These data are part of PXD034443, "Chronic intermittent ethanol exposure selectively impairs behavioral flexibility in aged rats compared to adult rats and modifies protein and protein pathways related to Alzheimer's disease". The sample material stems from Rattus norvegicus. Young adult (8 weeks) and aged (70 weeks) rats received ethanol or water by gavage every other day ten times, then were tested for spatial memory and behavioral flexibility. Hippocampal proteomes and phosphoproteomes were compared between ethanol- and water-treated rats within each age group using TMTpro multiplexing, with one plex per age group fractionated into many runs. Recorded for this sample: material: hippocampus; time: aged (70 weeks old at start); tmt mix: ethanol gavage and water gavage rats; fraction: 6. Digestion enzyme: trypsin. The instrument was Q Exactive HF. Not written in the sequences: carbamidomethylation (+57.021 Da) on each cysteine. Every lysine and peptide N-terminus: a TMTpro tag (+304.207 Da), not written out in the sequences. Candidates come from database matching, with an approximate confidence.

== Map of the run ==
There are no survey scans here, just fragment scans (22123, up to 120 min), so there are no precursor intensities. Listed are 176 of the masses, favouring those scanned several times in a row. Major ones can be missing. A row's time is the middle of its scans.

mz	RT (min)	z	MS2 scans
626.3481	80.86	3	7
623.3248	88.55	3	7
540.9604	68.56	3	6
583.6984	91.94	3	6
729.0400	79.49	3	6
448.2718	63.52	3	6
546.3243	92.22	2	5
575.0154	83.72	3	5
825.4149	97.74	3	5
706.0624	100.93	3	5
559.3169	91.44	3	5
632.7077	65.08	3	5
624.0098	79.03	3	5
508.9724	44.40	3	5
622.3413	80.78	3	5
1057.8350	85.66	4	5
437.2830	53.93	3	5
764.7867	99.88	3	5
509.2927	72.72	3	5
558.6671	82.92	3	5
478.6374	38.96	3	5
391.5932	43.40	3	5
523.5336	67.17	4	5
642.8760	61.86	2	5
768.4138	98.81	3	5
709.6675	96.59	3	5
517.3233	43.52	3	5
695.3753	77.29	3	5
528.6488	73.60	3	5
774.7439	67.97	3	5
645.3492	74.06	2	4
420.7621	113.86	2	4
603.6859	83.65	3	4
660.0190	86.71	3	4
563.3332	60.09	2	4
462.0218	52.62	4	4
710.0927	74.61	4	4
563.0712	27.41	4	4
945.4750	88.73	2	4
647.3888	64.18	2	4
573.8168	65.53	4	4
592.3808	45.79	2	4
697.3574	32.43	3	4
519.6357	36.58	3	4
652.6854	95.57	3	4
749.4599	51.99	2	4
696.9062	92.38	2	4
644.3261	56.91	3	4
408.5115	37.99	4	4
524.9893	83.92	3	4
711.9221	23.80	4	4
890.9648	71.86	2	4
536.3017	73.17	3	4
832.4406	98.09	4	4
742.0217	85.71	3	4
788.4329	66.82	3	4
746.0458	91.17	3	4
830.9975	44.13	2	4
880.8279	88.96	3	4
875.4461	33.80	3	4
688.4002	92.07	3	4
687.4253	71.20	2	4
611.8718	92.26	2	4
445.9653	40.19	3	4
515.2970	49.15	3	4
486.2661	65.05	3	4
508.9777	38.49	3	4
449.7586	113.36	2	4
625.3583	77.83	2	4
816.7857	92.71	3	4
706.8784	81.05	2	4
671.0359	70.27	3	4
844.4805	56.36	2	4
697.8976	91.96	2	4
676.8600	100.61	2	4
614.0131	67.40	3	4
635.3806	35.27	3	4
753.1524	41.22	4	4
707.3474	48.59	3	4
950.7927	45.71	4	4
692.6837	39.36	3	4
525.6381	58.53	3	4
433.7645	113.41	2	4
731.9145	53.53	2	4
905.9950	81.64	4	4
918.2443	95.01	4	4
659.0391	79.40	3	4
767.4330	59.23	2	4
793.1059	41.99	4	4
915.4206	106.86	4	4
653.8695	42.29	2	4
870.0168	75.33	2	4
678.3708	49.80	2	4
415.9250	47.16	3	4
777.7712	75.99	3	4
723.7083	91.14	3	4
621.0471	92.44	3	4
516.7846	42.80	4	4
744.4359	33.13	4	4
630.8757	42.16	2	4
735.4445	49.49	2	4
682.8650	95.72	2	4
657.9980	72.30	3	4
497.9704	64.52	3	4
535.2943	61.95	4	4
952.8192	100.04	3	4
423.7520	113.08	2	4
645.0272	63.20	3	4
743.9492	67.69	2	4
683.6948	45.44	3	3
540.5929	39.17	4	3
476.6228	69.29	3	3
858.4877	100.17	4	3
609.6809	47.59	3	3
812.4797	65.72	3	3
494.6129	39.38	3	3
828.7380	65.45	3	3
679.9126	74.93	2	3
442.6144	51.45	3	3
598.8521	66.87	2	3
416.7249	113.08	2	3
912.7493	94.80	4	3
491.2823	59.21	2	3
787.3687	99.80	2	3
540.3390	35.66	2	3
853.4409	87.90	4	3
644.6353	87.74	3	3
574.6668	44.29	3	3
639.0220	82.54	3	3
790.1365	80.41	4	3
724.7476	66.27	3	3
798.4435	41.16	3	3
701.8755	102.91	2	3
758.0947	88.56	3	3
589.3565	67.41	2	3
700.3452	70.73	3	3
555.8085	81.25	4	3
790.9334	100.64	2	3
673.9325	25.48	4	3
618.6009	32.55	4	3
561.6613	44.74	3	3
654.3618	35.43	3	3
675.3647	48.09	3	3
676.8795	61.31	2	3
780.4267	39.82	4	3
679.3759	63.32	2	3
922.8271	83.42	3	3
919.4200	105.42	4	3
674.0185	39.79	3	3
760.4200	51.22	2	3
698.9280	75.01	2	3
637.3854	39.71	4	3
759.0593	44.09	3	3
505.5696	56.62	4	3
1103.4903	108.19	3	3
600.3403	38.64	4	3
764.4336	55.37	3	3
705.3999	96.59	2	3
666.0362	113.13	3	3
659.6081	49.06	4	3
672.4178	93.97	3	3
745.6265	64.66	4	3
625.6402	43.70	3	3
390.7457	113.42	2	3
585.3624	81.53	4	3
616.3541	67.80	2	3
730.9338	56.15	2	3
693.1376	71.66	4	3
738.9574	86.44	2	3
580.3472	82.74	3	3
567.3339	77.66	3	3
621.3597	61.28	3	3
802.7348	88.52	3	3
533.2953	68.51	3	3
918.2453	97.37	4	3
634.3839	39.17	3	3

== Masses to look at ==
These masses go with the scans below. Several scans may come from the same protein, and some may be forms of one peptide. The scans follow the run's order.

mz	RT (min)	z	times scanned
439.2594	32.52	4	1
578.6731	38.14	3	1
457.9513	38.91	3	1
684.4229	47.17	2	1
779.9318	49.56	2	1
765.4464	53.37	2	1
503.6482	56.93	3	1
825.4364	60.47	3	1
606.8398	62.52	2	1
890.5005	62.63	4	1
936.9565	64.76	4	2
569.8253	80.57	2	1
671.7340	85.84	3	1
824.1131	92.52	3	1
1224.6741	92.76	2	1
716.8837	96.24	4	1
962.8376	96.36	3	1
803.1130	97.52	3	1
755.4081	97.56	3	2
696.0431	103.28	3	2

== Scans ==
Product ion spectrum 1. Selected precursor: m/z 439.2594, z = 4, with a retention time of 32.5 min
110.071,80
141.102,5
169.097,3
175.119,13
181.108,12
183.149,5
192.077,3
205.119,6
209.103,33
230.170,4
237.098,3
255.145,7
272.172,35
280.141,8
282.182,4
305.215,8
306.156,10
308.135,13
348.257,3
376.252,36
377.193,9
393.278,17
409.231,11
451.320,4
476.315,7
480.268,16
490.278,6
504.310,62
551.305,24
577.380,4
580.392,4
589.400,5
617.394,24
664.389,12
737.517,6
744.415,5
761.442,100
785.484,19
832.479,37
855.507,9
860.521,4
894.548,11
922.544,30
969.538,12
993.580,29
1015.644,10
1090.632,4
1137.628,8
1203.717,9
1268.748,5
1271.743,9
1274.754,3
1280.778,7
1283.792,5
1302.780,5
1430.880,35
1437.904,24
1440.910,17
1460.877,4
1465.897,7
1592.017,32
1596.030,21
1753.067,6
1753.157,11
Top candidate: AQLPAHAPLAAHPR
Probability: 0.99
Not ruled out: none
From: Stromal interaction molecule 2 (Stim2, A0A8I6A6S4)
Marked peaks: 110.071 Imm-H | 141.102 int(PA-CO) | 169.097 int(PA) | 175.119 y1+ | 181.108 int(AH-CO) | 205.119 y3++ | 209.103 int(AH) | 255.145 y2-NH3+ | 272.172 y2+ | 280.141 int(AHA) | 282.182 int(LPA) | 305.215 intact tag | 306.156 int(PAH) | 348.257 a1+ | 376.252 b1+ | 377.193 int(PAHA) | 409.231 y3+ | 476.315 a2+ | 480.268 y4+ | 490.278 int(PLAAH) | 504.310 b2+ | 551.305 y5+ | 589.400 a3+ | 617.394 b3+ | 664.389 y6+ | 744.415 y7-NH3+ | 761.442 y7+ | 785.484 b5+ | 832.479 y8+ | 894.548 a6+ | 922.544 b6+ | 969.538 y9+ | 993.580 b7+ | 1090.632 b8+ | 1137.628 y11+ | 1203.717 b9+ | 1274.754 b10+

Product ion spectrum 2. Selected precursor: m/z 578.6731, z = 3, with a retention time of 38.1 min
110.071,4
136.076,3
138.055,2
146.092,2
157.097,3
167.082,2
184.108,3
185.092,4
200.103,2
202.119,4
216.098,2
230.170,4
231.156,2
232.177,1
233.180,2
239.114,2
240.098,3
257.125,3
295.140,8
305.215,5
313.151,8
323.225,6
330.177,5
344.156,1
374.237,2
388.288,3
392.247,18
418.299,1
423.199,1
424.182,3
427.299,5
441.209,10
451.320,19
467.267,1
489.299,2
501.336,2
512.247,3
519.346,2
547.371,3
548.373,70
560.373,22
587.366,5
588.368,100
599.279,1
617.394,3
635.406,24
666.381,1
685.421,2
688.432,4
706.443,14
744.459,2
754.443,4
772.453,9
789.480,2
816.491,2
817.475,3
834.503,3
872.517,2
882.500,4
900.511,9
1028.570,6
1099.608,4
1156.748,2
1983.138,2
Top candidate: SPVPSQQASPK
Probability: 0.99
Not ruled out: none
From: Protein piccolo (Pclo, Q9JKS6)
Marked peaks: 157.097 int(PS-CO) | 167.082 int(PS-H2O) | 185.092 int(PS) | 200.103 int(QA) | 216.098 int(SQ) | 257.125 int(QQ) | 295.140 int(PSQ-H2O) | 305.215 intact tag | 313.151 int(PSQ) | 344.156 int(SQQ) | 392.247 b1+ | 441.209 int(PSQQ) | 451.320 y1+ | 489.299 b2+ | 512.247 int(PSQQA) | 548.373 y2+ | 560.373 a3+ | 588.368 b3+ | 599.279 int(PSQQAS) | 617.394 y3-H2O+ | 635.406 y3+ | 685.421 b4+ | 688.432 y4-H2O+ | 706.443 y4+ | 744.459 a5+ | 754.443 b5-H2O+ | 772.453 b5+ | 816.491 y5-H2O+ | 817.475 y5-NH3+ | 834.503 y5+ | 872.517 a6+ | 882.500 b6-H2O+ | 900.511 b6+ | 1028.570 b7+ | 1099.608 b8+

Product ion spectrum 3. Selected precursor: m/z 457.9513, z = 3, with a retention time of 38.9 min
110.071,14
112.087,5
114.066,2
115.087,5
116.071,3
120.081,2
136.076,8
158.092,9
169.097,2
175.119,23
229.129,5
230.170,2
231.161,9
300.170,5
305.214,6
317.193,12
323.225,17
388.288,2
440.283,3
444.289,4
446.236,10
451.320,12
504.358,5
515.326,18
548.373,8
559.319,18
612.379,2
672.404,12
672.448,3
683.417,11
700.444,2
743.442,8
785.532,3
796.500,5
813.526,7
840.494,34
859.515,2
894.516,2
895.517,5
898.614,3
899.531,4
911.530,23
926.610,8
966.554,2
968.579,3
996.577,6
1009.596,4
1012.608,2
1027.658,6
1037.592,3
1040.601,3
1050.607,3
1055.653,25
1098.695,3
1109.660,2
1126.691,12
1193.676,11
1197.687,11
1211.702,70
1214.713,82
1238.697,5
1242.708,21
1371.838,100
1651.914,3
Top candidate: RAPALLEAAR
Probability: 0.99
Not ruled out: none
From: PiggyBac transposable element derived 5 (Pgbd5, D3ZSZ4)
Marked peaks: 112.087 Imm-R-NH3 | 158.092 y1-NH3+ | 175.119 y1+ | 229.129 y2-NH3+ | 231.161 b1++ | 300.170 y3-NH3+ | 305.214 intact tag | 317.193 y3+ | 446.236 y4+ | 504.358 a2+ | 515.326 b2-NH3+ | 559.319 y5+ | 612.379 b3-NH3+ | 672.404 y6+ | 672.448 a4+ | 683.417 b4-NH3+ | 700.444 b4+ | 743.442 y7+ | 785.532 a5+ | 796.500 b5-NH3+ | 813.526 b5+ | 840.494 y8+ | 898.614 a6+ | 911.530 y9+ | 926.610 b6+ | 1027.658 a7+ | 1055.653 b7+ | 1098.695 a8+ | 1109.660 b8-NH3+ | 1126.691 b8+ | 1371.838 precursor+

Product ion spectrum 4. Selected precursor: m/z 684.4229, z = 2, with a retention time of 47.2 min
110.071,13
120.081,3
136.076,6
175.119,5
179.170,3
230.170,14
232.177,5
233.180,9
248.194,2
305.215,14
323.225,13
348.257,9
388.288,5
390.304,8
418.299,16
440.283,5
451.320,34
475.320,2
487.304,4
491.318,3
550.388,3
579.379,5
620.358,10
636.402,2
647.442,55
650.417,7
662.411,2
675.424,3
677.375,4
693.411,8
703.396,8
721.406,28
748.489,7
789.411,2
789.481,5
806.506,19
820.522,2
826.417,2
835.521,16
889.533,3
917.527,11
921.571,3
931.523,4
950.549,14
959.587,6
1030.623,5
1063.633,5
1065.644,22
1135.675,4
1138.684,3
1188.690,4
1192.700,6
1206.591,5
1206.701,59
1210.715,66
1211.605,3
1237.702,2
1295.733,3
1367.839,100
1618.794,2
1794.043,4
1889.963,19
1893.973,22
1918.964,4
Top candidate: IDSTPVK
Probability: 0.99
Not ruled out: none
From: Ras-related protein Rab-1B (Rab1b, P10536)
Marked peaks: 305.215 intact tag | 390.304 a1+ | 418.299 b1+ | 451.320 y1+ | 550.388 y2+ | 620.358 b3+ | 647.442 y3+ | 675.424 precursor-H2O++ | 693.411 a4+ | 703.396 b4-H2O+ | 721.406 b4+ | 748.489 y4+ | 835.521 y5+ | 889.533 a6+ | 917.527 b6+ | 950.549 y6+ | 1367.839 precursor+

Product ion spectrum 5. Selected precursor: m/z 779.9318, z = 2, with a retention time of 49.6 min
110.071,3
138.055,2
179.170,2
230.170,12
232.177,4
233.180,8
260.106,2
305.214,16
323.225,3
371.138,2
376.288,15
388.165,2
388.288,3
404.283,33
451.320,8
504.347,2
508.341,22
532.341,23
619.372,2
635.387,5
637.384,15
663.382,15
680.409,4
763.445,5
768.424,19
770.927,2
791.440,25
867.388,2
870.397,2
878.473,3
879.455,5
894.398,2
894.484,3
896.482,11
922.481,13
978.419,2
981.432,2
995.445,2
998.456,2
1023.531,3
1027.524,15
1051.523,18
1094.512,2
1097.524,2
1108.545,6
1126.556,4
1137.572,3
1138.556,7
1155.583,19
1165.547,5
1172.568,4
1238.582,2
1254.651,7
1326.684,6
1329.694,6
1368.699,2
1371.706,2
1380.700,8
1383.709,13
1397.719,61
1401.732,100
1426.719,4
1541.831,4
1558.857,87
Top candidate: VQMQMEGK
Probability: 0.99
Not ruled out: none
From: Mitochondrial uncoupling protein 4 (Slc25a27, A6JJ30)
Marked peaks: 260.106 int(QM) | 305.214 intact tag | 376.288 a1+ | 388.165 int(QMQ) | 404.283 b1+ | 451.320 y1+ | 504.347 a2+ | 508.341 y2+ | 532.341 b2+ | 619.372 y3-H2O+ | 635.387 a3+ | 637.384 y3+ | 663.382 b3+ | 763.445 a4+ | 768.424 y4+ | 770.927 precursor-H2O++ | 791.440 b4+ | 878.473 y5-H2O+ | 879.455 y5-NH3+ | 894.484 a5+ | 896.482 y5+ | 922.481 b5+ | 1023.531 a6+ | 1027.524 y6+ | 1051.523 b6+ | 1108.545 b7+ | 1137.572 y7-H2O+ | 1138.556 y7-NH3+ | 1155.583 y7+ | 1558.857 precursor+

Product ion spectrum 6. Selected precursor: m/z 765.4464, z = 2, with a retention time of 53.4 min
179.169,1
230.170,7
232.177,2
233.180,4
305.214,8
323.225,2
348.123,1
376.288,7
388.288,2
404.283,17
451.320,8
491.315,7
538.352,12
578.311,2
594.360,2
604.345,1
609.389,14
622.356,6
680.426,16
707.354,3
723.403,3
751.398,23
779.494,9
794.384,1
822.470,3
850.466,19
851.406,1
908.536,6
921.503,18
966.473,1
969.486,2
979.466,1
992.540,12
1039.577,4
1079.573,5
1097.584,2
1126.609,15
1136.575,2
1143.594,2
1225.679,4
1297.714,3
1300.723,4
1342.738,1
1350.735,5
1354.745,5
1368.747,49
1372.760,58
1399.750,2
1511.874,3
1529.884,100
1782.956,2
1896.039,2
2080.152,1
Top candidate: VSMEVAASK
Probability: 0.99
Not ruled out: none
From: 1-acylglycerol-3-phosphate O-acyltransferase 3 (Predicted), isoform CRA_b (Agpat3, A6JK33)
Marked peaks: 305.214 intact tag | 348.123 int(SME) | 376.288 a1+ | 404.283 b1+ | 451.320 y1+ | 491.315 b2+ | 538.352 y2+ | 594.360 a3+ | 604.345 b3-H2O+ | 609.389 y3+ | 622.356 b3+ | 680.426 y4+ | 723.403 a4+ | 751.398 b4+ | 779.494 y5+ | 822.470 a5+ | 850.466 b5+ | 908.536 y6+ | 921.503 b6+ | 992.540 b7+ | 1039.577 y7+ | 1079.573 b8+ | 1126.609 y8+ | 1529.884 precursor+

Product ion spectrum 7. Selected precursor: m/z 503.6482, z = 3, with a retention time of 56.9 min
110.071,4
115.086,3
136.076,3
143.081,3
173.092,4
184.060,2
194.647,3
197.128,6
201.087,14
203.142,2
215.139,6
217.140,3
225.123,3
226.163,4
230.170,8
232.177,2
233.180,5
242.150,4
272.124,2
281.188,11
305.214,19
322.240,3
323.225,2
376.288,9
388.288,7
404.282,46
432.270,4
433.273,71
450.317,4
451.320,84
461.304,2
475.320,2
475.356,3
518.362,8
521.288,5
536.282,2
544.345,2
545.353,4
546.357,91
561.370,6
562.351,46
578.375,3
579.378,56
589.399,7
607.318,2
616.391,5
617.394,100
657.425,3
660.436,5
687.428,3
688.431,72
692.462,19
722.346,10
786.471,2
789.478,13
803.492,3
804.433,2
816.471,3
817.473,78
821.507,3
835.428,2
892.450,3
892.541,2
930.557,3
Top candidate: QLAAELQK
Probability: 0.99
Not ruled out: none
From: Protein piccolo (Pclo, Q9JKS6)
Marked peaks: 115.086 int(AA-CO) | 143.081 int(AA) | 173.092 int(AE-CO) | 201.087 int(AE) | 226.163 y1++ | 242.150 int(LQ) | 272.124 int(AAE) | 305.214 intact tag | 433.273 b1+ | 451.320 y1+ | 518.362 a2+ | 546.357 b2+ | 561.370 y2-H2O+ | 562.351 y2-NH3+ | 579.378 y2+ | 589.399 a3+ | 617.394 b3+ | 660.436 a4+ | 688.431 b4+ | 692.462 y3+ | 789.478 a5+ | 803.492 y4-H2O+ | 817.473 b5+ | 821.507 y4+ | 892.541 y5+ | 930.557 b6+

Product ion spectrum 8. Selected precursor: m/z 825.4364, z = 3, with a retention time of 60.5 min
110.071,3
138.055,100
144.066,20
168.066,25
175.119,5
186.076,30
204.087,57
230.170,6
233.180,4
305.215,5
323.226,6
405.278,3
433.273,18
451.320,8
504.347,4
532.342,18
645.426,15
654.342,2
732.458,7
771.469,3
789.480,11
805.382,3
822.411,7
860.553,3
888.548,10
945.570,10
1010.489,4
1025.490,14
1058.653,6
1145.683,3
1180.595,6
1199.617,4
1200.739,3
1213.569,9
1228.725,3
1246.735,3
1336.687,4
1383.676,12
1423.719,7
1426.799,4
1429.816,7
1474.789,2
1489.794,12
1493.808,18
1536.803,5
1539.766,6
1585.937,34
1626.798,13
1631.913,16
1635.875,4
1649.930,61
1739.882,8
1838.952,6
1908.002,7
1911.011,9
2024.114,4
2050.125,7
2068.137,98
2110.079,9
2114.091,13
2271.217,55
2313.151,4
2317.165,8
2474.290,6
Top candidate: QVISGVGISTPQYSTAR with O-linked sugar of composition HexNAc2 (+406.159 Da); the site is not settled
Probability: 0.90
Not ruled out: none
From: Protein piccolo (Pclo, Q9JKS6)
Marked peaks: 138.055 oxonium HexNAc fragment | 144.066 oxonium HexNAc fragment | 168.066 oxonium HexNAc-2H2O | 175.119 y1+ | 186.076 oxonium HexNAc-H2O | 204.087 oxonium HexNAc | 305.215 intact tag | 405.278 a1+ | 433.273 b1+ | 504.347 a2+ | 532.342 b2+ | 645.426 b3+ | 732.458 b4+ | 771.469 b5-H2O+ | 789.480 b5+ | 805.382 y7-NH3+ | 822.411 y7+ | 860.553 a6+ | 888.548 b6+ | 945.570 b7+ | 1010.489 y9+ | 1058.653 b8+ | 1145.683 b9+ | 1180.595 y11+ | 1228.725 b10-H2O+ | 1246.735 b10+ | 1336.687 y13+ | 1423.719 y14+ | 1536.803 y15+ | 1635.875 y16+ | 2068.137 Y0+ | 2271.217 Y1+ | 2474.290 precursor+

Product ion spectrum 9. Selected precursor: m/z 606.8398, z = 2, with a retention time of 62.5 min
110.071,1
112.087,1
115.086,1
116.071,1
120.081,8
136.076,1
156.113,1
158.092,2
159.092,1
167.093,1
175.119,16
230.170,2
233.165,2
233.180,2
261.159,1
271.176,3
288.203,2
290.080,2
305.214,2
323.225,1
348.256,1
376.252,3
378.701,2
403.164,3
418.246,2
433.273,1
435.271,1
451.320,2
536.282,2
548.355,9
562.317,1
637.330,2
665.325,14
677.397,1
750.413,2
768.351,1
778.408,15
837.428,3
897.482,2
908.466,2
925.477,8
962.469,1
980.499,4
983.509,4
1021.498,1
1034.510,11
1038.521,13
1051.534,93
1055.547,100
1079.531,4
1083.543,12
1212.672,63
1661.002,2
Top candidate: ACELFLR
Probability: 0.99
Not ruled out: none
From: Exocyst complex component 8 (Exoc8, O54924)
Marked peaks: 112.087 Imm-R-NH3 | 120.081 Imm-F | 158.092 y1-NH3+ | 175.119 y1+ | 271.176 y2-NH3+ | 288.203 y2+ | 305.214 intact tag | 348.256 a1+ | 376.252 b1+ | 403.164 int(CEL) | 418.246 y3-NH3+ | 435.271 y3+ | 536.282 b2+ | 548.355 y4+ | 637.330 a3+ | 665.325 b3+ | 677.397 y5+ | 750.413 a4+ | 778.408 b4+ | 837.428 y6+ | 897.482 a5+ | 925.477 b5+ | 1212.672 precursor+

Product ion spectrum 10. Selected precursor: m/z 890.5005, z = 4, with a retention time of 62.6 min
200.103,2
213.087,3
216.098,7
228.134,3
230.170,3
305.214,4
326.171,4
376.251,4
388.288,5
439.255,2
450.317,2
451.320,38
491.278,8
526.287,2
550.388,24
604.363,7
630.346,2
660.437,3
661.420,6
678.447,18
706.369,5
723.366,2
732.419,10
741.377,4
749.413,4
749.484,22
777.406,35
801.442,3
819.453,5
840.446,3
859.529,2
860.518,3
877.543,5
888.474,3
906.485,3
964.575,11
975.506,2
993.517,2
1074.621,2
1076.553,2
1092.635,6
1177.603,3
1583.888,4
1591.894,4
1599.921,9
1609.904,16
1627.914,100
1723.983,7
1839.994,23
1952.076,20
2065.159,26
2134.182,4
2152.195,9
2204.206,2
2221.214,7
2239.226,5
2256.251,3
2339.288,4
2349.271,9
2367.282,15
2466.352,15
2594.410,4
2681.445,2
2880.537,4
Top candidate: ADIQSSSTTKPDILSSQVQSQAQVK
Probability: 0.99
Not ruled out: none
From: Protein piccolo (Pclo, Q9JKS6)
Marked peaks: 200.103 int(QA) | 213.087 int(PD) | 216.098 int(QS) | 228.134 int(QV) | 305.214 intact tag | 326.171 int(PDI) | 376.251 b1+ | 439.255 int(PDIL) | 451.320 y1+ | 491.278 b2+ | 526.287 int(PDILS) | 550.388 y2+ | 604.363 b3+ | 660.437 y3-H2O+ | 661.420 y3-NH3+ | 678.447 y3+ | 732.419 b4+ | 749.484 y4+ | 801.442 b5-H2O+ | 819.453 b5+ | 860.518 y5-NH3+ | 877.543 y5+ | 888.474 b6-H2O+ | 906.485 b6+ | 964.575 y6+ | 975.506 b7-H2O+ | 993.517 b7+ | 1074.621 y7-H2O+ | 1076.553 b8-H2O+ | 1092.635 y7+ | 1177.603 b9-H2O+ | 1599.921 a10+ | 1609.904 b10-H2O+ | 1627.914 b10+ | 1839.994 b12+

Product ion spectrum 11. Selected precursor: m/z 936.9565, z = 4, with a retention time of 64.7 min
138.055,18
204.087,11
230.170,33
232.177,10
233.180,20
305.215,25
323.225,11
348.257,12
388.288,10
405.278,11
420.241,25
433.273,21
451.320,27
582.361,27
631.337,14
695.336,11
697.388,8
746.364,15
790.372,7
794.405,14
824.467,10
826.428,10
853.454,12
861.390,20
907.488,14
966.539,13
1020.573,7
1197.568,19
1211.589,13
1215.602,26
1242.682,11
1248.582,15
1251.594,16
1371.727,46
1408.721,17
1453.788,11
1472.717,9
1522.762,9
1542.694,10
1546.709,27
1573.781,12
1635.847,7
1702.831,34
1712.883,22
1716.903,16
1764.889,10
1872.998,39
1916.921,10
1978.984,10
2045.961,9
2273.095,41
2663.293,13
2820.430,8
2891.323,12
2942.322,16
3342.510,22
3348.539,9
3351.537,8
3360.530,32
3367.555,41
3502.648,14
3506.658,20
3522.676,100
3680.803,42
Top candidate: QM(ox)DDDKDGGIEVDESDEFIREDMK
Probability: 0.99
Not ruled out: none
From: Stromal interaction molecule 2 (Stim2, A0A8I6A6S4)
Marked peaks: 305.215 intact tag | 405.278 a1+ | 433.273 b1+ | 451.320 y1+ | 582.361 y2+ | 631.337 b3-CH4SO+ | 695.336 b3+ | 697.388 y3+ | 746.364 b4-CH4SO+ | 826.428 y4+ | 861.390 b5-CH4SO+ | 1242.682 y7+ | 1371.727 y8+ | 1408.721 b7-CH4SO+ | 1472.717 b7+ | 1522.762 b9-CH4SO+ | 1573.781 y10+ | 1635.847 b10-CH4SO+ | 1702.831 y11+ | 1764.889 b11-CH4SO+ | 1916.921 y13+ | 1978.984 b13-CH4SO+ | 2045.961 y14+ | 2273.095 y17+ | 2820.430 y19+

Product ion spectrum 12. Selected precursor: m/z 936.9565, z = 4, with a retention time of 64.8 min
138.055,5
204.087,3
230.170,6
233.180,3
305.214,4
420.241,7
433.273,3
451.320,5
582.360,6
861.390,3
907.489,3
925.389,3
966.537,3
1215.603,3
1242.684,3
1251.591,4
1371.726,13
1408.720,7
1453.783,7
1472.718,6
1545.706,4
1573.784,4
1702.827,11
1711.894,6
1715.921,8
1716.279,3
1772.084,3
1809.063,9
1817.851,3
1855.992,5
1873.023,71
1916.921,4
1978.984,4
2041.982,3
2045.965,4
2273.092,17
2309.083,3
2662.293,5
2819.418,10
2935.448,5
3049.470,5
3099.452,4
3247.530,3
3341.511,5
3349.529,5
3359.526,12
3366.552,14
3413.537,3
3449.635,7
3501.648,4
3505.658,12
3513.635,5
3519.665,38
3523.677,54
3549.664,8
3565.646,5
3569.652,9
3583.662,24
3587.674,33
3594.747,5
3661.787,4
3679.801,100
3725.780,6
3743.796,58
Same precursor as scan 11 and at about the same time. Recurring here: that scan's y2+, y7+, y8+, y10+, y11+, y13+, y14+ and y17+.
Top candidate: QM(ox)DDDKDGGIEVDESDEFIREDMK
Probability: 0.90
Not ruled out: none
From: Stromal interaction molecule 2 (Stim2, A0A8I6A6S4)
Marked peaks: 305.214 intact tag | 433.273 b1+ | 451.320 y1+ | 582.360 y2+ | 861.390 b5-CH4SO+ | 925.389 b5+ | 1242.684 y7+ | 1371.726 y8+ | 1408.720 b7-CH4SO+ | 1472.718 b7+ | 1573.784 y10+ | 1702.827 y11+ | 1817.851 y12+ | 1916.921 y13+ | 1978.984 b13-CH4SO+ | 2045.965 y14+ | 2273.092 y17+ | 2935.448 y20+ | 3099.452 b22-CH4SO+

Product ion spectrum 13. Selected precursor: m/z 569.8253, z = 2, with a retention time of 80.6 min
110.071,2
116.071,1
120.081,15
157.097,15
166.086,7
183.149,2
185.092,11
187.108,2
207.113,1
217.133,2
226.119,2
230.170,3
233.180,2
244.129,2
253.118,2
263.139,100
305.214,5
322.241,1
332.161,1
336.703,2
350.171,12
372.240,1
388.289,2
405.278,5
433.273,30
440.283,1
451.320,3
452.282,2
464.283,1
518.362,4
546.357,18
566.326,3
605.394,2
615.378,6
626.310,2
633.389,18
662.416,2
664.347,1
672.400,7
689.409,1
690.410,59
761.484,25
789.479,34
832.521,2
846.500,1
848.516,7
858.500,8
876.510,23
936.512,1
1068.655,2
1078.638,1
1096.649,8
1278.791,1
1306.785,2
Top candidate: QLSGVSPF
Probability: 0.99
Not ruled out: none
From: Mitochondrial uncoupling protein 4 (Slc25a27, A6JJ30)
Marked peaks: 120.081 Imm-F | 157.097 int(GV) | 166.086 y1+ | 185.092 int(SP) | 187.108 int(VS) | 226.119 int(SGV-H2O) | 244.129 int(SGV) | 263.139 y2+ | 305.214 intact tag | 332.161 y3-H2O+ | 350.171 y3+ | 405.278 a1+ | 433.273 b1+ | 518.362 a2+ | 546.357 b2+ | 605.394 a3+ | 615.378 b3-H2O+ | 633.389 b3+ | 662.416 a4+ | 672.400 b4-H2O+ | 690.410 b4+ | 761.484 a5+ | 789.479 b5+ | 848.516 a6+ | 858.500 b6-H2O+ | 876.510 b6+

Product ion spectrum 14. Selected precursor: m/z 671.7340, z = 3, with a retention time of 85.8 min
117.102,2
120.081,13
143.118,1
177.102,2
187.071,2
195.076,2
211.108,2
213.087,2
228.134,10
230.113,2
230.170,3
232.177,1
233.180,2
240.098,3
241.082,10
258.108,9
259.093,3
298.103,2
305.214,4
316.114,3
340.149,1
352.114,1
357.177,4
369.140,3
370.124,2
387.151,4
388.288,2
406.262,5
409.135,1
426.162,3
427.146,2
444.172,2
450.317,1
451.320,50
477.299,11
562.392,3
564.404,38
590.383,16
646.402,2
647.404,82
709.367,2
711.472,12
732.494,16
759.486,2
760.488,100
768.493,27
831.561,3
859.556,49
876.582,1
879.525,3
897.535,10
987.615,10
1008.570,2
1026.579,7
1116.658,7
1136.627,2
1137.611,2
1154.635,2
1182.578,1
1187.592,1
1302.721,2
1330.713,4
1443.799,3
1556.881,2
Top candidate: TALGIVQEEGFLK
Probability: 0.99
Not ruled out: none
From: Mitochondrial uncoupling protein 4 (Slc25a27, A6JJ30)
Marked peaks: 120.081 Imm-F | 187.071 int(EG) | 228.134 int(VQ) | 230.113 int(QE-CO) | 240.098 int(QE-H2O) | 241.082 int(EE-H2O) | 258.108 int(QE) | 259.093 int(EE) | 298.103 int(EEG-H2O) | 305.214 intact tag | 316.114 int(EEG) | 357.177 int(VQE) | 369.140 int(QEE-H2O) | 387.151 int(QEE) | 406.262 b1+ | 444.172 int(QEEG) | 451.320 y1+ | 477.299 b2+ | 562.392 a3+ | 564.404 y2+ | 590.383 b3+ | 647.404 b4+ | 711.472 y3+ | 732.494 a5+ | 760.488 b5+ | 768.493 y4+ | 831.561 a6+ | 859.556 b6+ | 879.525 y5-H2O+ | 897.535 y5+ | 987.615 b7+ | 1008.570 y6-H2O+ | 1026.579 y6+ | 1116.658 b8+ | 1136.627 y7-H2O+ | 1137.611 y7-NH3+ | 1154.635 y7+ | 1302.721 b10+

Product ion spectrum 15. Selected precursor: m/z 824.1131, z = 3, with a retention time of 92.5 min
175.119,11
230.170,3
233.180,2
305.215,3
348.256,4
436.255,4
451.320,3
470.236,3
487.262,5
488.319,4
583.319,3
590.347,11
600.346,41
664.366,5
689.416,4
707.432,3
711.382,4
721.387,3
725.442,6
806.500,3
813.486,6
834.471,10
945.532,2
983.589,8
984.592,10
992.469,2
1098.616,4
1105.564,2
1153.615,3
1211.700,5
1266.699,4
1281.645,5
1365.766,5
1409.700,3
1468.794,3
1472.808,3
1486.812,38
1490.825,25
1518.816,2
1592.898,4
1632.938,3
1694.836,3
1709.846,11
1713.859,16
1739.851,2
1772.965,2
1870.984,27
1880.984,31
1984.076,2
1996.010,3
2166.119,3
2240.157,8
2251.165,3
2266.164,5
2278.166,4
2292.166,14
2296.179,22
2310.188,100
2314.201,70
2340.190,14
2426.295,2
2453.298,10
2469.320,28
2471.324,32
Top candidate: no reliable match

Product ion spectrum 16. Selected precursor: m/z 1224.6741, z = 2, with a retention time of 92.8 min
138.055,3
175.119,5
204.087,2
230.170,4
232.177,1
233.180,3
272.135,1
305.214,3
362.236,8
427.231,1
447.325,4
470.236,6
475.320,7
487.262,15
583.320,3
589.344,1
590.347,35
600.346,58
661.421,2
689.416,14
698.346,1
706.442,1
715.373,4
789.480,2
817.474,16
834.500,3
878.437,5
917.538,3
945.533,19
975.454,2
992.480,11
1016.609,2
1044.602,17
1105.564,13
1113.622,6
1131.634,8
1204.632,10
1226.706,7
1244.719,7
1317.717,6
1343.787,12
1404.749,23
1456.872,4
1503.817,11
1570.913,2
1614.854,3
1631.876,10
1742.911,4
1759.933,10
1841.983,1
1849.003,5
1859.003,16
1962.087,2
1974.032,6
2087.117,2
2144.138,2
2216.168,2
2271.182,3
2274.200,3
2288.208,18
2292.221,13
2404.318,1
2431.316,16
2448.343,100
Top candidate: GIDVQQVSLVINYDLPTNR
Probability: 0.99
Not ruled out: none
From: Eukaryotic initiation factor 4A-II (Eif4a2, Q5RKI1)
Marked peaks: 175.119 y1+ | 272.135 y2-NH3+ | 305.214 intact tag | 362.236 b1+ | 447.325 a2+ | 470.236 y4-NH3+ | 475.320 b2+ | 487.262 y4+ | 583.320 y5-NH3+ | 590.347 b3+ | 600.346 y5+ | 661.421 a4+ | 689.416 b4+ | 698.346 y6-NH3+ | 715.373 y6+ | 789.480 a5+ | 817.474 b5+ | 878.437 y7+ | 917.538 a6+ | 945.533 b6+ | 975.454 y8-NH3+ | 992.480 y8+ | 1016.609 a7+ | 1044.602 b7+ | 1105.564 y9+ | 1113.622 b8-H2O+ | 1131.634 b8+ | 1204.632 y10+ | 1226.706 b9-H2O+ | 1244.719 b9+ | 1317.717 y11+ | 1343.787 b10+ | 1404.749 y12+ | 1456.872 b11+ | 1503.817 y13+ | 1570.913 b12+ | 1614.854 y14-NH3+ | 1631.876 y14+ | 1742.911 y15-NH3+ | 1759.933 y15+ | 1841.983 y16-NH3+ | 1849.003 b14+ | 1859.003 y16+ | 1962.087 b15+ | 1974.032 y17+ | 2087.117 y18+ | 2448.343 precursor+

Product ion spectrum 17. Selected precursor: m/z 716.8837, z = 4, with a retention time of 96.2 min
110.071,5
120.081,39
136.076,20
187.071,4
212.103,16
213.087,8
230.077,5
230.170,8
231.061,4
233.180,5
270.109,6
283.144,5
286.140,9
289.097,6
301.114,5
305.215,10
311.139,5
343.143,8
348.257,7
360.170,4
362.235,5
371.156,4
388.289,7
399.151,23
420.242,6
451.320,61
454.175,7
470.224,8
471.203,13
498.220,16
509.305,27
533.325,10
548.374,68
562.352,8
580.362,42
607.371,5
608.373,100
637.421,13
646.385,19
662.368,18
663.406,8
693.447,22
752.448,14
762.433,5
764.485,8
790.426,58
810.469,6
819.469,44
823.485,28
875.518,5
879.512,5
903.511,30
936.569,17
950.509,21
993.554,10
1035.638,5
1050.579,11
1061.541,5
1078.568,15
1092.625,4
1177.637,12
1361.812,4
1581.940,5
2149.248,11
Top candidate: GFVPNMQVEGVFYVNDALEK
Probability: 0.99
Not ruled out: none
From: RNA-splicing ligase RtcB homolog (Rtcb, Q6AYT3)
Marked peaks: 120.081 Imm-F | 136.076 Imm-Y | 187.071 int(EG) | 212.103 int(PN) | 230.077 int(ND) | 283.144 int(FY-CO) | 286.140 int(VEG) | 301.114 int(NDA) | 305.215 intact tag | 311.139 int(FY) | 343.143 int(PNM) | 362.235 b1+ | 451.320 y1+ | 471.203 int(PNMQ) | 509.305 b2+ | 562.352 y2-H2O+ | 580.362 y2+ | 608.373 b3+ | 693.447 y3+ | 764.485 y4+ | 819.469 b5+ | 879.512 y5+ | 950.509 b6+ | 993.554 y6+ | 1050.579 a7+ | 1061.541 b7-NH3+ | 1078.568 b7+ | 1092.625 y7+ | 1177.637 b8+

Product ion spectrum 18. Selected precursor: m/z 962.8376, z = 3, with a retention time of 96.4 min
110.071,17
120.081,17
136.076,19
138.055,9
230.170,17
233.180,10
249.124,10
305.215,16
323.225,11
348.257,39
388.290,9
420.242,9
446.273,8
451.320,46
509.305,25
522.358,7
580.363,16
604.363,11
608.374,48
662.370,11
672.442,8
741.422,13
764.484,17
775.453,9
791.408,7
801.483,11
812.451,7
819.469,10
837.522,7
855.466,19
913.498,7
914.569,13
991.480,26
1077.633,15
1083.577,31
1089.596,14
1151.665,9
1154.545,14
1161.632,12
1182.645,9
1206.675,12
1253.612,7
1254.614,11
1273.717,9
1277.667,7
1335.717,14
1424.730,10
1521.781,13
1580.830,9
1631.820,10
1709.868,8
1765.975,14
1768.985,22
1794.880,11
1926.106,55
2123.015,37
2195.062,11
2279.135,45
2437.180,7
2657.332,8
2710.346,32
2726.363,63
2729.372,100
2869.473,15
Compared with scan 17, this peptide measures about 21.99 Da heavier. Recurring here: that scan's b2+, b3+, b5+, y1+, y2+ and y4+.
Top candidate: GFVPNMQVEGVFYVNDALEK, carrying a sodium ion in place of a proton (+21.982 Da) at an undetermined site
Probability: 0.90
Not ruled out: none
From: RNA-splicing ligase RtcB homolog (Rtcb, Q6AYT3)
Marked peaks: 120.081 Imm-F | 136.076 Imm-Y | 305.215 intact tag | 451.320 y1+ | 509.305 b2+ | 580.363 y2+ | 608.374 b3+ | 764.484 y4+ | 819.469 b5+ | 1254.614 y19-NH3++ | 1277.667 y8+ | 1424.730 y9+ | 1580.830 y11+ | 1709.868 y12+ | 2123.015 b16+ | 2279.135 y17+

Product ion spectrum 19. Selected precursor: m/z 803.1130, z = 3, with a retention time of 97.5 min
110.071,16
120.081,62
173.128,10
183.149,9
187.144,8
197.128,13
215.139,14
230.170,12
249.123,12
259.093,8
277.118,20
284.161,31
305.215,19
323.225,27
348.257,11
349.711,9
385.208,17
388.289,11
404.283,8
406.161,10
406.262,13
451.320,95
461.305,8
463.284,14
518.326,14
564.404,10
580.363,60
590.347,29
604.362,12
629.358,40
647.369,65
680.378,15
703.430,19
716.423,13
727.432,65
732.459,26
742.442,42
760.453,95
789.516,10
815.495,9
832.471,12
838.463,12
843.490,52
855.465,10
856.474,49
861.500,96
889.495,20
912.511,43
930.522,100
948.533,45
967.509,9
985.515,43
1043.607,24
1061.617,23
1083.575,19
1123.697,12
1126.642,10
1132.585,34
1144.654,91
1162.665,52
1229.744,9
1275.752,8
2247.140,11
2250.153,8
Top candidate: TGPSITSLTLFEEFEK
Probability: 0.99
Not ruled out: none
From: PiggyBac transposable element derived 5 (Pgbd5, D3ZSZ4)
Marked peaks: 120.081 Imm-F | 187.144 int(IT-CO) | 197.128 int(IT-H2O) | 215.139 int(IT) | 249.123 int(FE-CO) | 259.093 int(EE) | 277.118 int(FE) | 305.215 intact tag | 406.161 int(FEE) | 406.262 b1+ | 451.320 y1+ | 463.284 b2+ | 580.363 y2+ | 629.358 b4-H2O+ | 647.369 b4+ | 727.432 y3+ | 732.459 a5+ | 742.442 b5-H2O+ | 760.453 b5+ | 838.463 y4-H2O+ | 843.490 b6-H2O+ | 856.474 y4+ | 861.500 b6+ | 930.522 b7-H2O+ | 948.533 b7+ | 967.509 y5-H2O+ | 985.515 y5+ | 1043.607 b8-H2O+ | 1061.617 b8+ | 1132.585 y6+ | 1144.654 b9-H2O+ | 1162.665 b9+ | 1275.752 b10+

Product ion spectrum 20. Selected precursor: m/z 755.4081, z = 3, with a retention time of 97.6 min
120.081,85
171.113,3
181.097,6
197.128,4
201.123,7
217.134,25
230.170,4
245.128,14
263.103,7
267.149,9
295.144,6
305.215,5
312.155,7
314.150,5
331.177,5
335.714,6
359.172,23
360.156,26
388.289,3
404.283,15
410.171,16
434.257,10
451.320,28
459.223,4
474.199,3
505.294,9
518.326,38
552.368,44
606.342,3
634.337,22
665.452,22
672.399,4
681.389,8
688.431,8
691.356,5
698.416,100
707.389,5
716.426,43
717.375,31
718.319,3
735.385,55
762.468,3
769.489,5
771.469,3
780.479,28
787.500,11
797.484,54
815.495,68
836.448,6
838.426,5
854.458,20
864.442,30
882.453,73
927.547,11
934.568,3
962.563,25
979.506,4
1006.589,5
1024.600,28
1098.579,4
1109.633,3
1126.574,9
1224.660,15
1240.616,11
Top candidate: EAETFPFNPFDLTK
Probability: 0.99
Not ruled out: none
From: Catalase (Cat, P04762)
Marked peaks: 120.081 Imm-F | 217.134 int(FP-CO) | 245.128 int(FP) | 263.103 int(FD) | 305.215 intact tag | 359.172 int(PFN) | 360.156 int(PFD) | 434.257 b1+ | 451.320 y1+ | 474.199 int(NPFD) | 505.294 b2+ | 552.368 y2+ | 606.342 a3+ | 634.337 b3+ | 665.452 y3+ | 707.389 a4+ | 717.375 b4-H2O+ | 718.319 int(PFNPFD) | 735.385 b4+ | 762.468 y4-H2O+ | 780.479 y4+ | 854.458 a5+ | 864.442 b5-H2O+ | 882.453 b5+ | 927.547 y5+ | 979.506 b6+ | 1006.589 y6-H2O+ | 1024.600 y6+ | 1098.579 a7+ | 1126.574 b7+ | 1240.616 b8+

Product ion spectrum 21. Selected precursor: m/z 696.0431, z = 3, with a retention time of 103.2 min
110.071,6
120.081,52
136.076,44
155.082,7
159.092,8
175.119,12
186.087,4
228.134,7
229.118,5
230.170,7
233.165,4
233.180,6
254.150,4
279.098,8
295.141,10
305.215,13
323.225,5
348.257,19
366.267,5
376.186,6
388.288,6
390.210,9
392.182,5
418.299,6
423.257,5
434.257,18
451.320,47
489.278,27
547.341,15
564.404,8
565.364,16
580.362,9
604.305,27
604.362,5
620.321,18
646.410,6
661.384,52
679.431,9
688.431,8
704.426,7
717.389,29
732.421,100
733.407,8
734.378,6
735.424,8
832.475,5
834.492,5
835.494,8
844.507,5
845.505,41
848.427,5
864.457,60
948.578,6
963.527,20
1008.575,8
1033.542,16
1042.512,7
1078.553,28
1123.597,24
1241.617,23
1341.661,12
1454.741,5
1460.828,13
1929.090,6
Top candidate: ELNALYDVFLDVSQR
Probability: 0.99
Not ruled out: none
From: Deoxyribonuclease-1-like 1 (Dnase1l1, Q2QDE7)
Marked peaks: 120.081 Imm-F | 136.076 Imm-Y | 175.119 y1+ | 186.087 int(NA) | 228.134 int(LN) | 229.118 int(LD) | 279.098 int(YD) | 305.215 intact tag | 376.186 int(FLD) | 390.210 y3+ | 392.182 int(LYD) | 434.257 b1+ | 489.278 y4+ | 547.341 b2+ | 604.305 y5+ | 661.384 b3+ | 704.426 a4+ | 717.389 y6+ | 732.421 b4+ | 845.505 b5+ | 864.457 y7+ | 963.527 y8+ | 1008.575 b6+ | 1078.553 y9+ | 1123.597 b7+ | 1241.617 y10+

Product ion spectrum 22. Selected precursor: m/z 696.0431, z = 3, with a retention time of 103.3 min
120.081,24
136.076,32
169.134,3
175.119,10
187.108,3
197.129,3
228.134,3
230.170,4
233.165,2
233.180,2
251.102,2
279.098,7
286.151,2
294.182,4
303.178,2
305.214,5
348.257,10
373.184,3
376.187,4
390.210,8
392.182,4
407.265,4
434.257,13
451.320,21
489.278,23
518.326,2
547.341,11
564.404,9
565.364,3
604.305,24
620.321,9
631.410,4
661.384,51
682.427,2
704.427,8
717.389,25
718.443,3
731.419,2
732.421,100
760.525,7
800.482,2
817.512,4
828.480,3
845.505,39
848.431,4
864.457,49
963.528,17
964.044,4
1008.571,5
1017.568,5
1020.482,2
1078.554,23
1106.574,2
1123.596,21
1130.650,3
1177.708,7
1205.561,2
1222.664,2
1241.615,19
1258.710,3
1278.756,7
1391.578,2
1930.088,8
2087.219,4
The same precursor as scan 21 and at about the same time. The peaks in common include scan 21's y3+, y4+, y5+, y6+, y7+, y8+, y9+ and y10+.
Top candidate: ELNALYDVFLDVSQR
Probability: 0.99
Not ruled out: none
From: Deoxyribonuclease-1-like 1 (Dnase1l1, Q2QDE7)
Marked peaks: 120.081 Imm-F | 136.076 Imm-Y | 175.119 y1+ | 187.108 int(VS) | 228.134 int(LN) | 251.102 int(YD-CO) | 279.098 int(YD) | 286.151 y2-NH3+ | 303.178 y2+ | 305.214 intact tag | 373.184 y3-NH3+ | 376.187 int(FLD) | 390.210 y3+ | 392.182 int(LYD) | 434.257 b1+ | 489.278 y4+ | 547.341 b2+ | 604.305 y5+ | 661.384 b3+ | 704.427 a4+ | 717.389 y6+ | 732.421 b4+ | 817.512 a5+ | 828.480 b5-NH3+ | 845.505 b5+ | 864.457 y7+ | 963.528 y8+ | 1008.571 b6+ | 1078.554 y9+ | 1106.574 b7-NH3+ | 1123.596 b7+ | 1222.664 b8+ | 1241.615 y10+

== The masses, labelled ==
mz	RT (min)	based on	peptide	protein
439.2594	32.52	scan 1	AQLPAHAPLAAHPR	Stim2
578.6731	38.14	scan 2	SPVPSQQASPK	Pclo
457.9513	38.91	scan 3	RAPALLEAAR	Pgbd5
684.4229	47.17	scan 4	IDSTPVK	Rab1b
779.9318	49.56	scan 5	VQMQMEGK	Slc25a27
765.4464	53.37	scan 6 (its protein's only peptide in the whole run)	VSMEVAASK	Agpat3 (rests on one peptide)
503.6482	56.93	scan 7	QLAAELQK	Pclo
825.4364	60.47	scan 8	QVISGVGISTPQYSTAR + O-linked sugar of composition HexNAc2 (+406.159 Da) (site open)	Pclo
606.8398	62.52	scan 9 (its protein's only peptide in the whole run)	ACELFLR	Exoc8 (rests on one peptide)
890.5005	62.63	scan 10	ADIQSSSTTKPDILSSQVQSQAQVK	Pclo
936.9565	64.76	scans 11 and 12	QM(ox)DDDKDGGIEVDESDEFIREDMK	Stim2
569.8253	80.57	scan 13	QLSGVSPF	Slc25a27
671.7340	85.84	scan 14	TALGIVQEEGFLK	Slc25a27
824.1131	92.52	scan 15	unlabelled	-
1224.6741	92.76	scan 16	GIDVQQVSLVINYDLPTNR	Eif4a2
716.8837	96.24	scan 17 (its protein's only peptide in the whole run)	GFVPNMQVEGVFYVNDALEK	Rtcb (rests on one peptide)
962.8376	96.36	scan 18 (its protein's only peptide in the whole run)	GFVPNMQVEGVFYVNDALEK with a sodium ion in place of a proton (+21.982 Da); the site is not settled	Rtcb (rests on one peptide)
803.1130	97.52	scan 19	TGPSITSLTLFEEFEK	Pgbd5
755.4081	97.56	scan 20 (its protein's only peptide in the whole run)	EAETFPFNPFDLTK	Cat (rests on one peptide)
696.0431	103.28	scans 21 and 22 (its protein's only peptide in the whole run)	ELNALYDVFLDVSQR	Dnase1l1 (rests on one peptide)

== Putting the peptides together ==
- Scans 1, 11 and 12: 2 peptides of Stromal interaction molecule 2 (Stim2, A0A8I6A6S4). These scans cover residues 144-167 and 603-616 of its 817 residues.
- Scans 2, 7, 8 and 10: 4 peptides of Protein piccolo (Pclo, Q9JKS6). These scans cover residues 609-619, 717-741, 2996-3012 and 4568-4575 of its 5085 residues.
- Scans 3 and 19: 2 peptides of PiggyBac transposable element derived 5 (Pgbd5, D3ZSZ4). These scans cover residues 11-20 and 341-356 of its 523 residues.
- Scans 5, 13 and 14: 3 peptides of Mitochondrial uncoupling protein 4 (Slc25a27, A6JJ30). These scans cover residues 73-85, 152-159 and 315-322 of its 322 residues.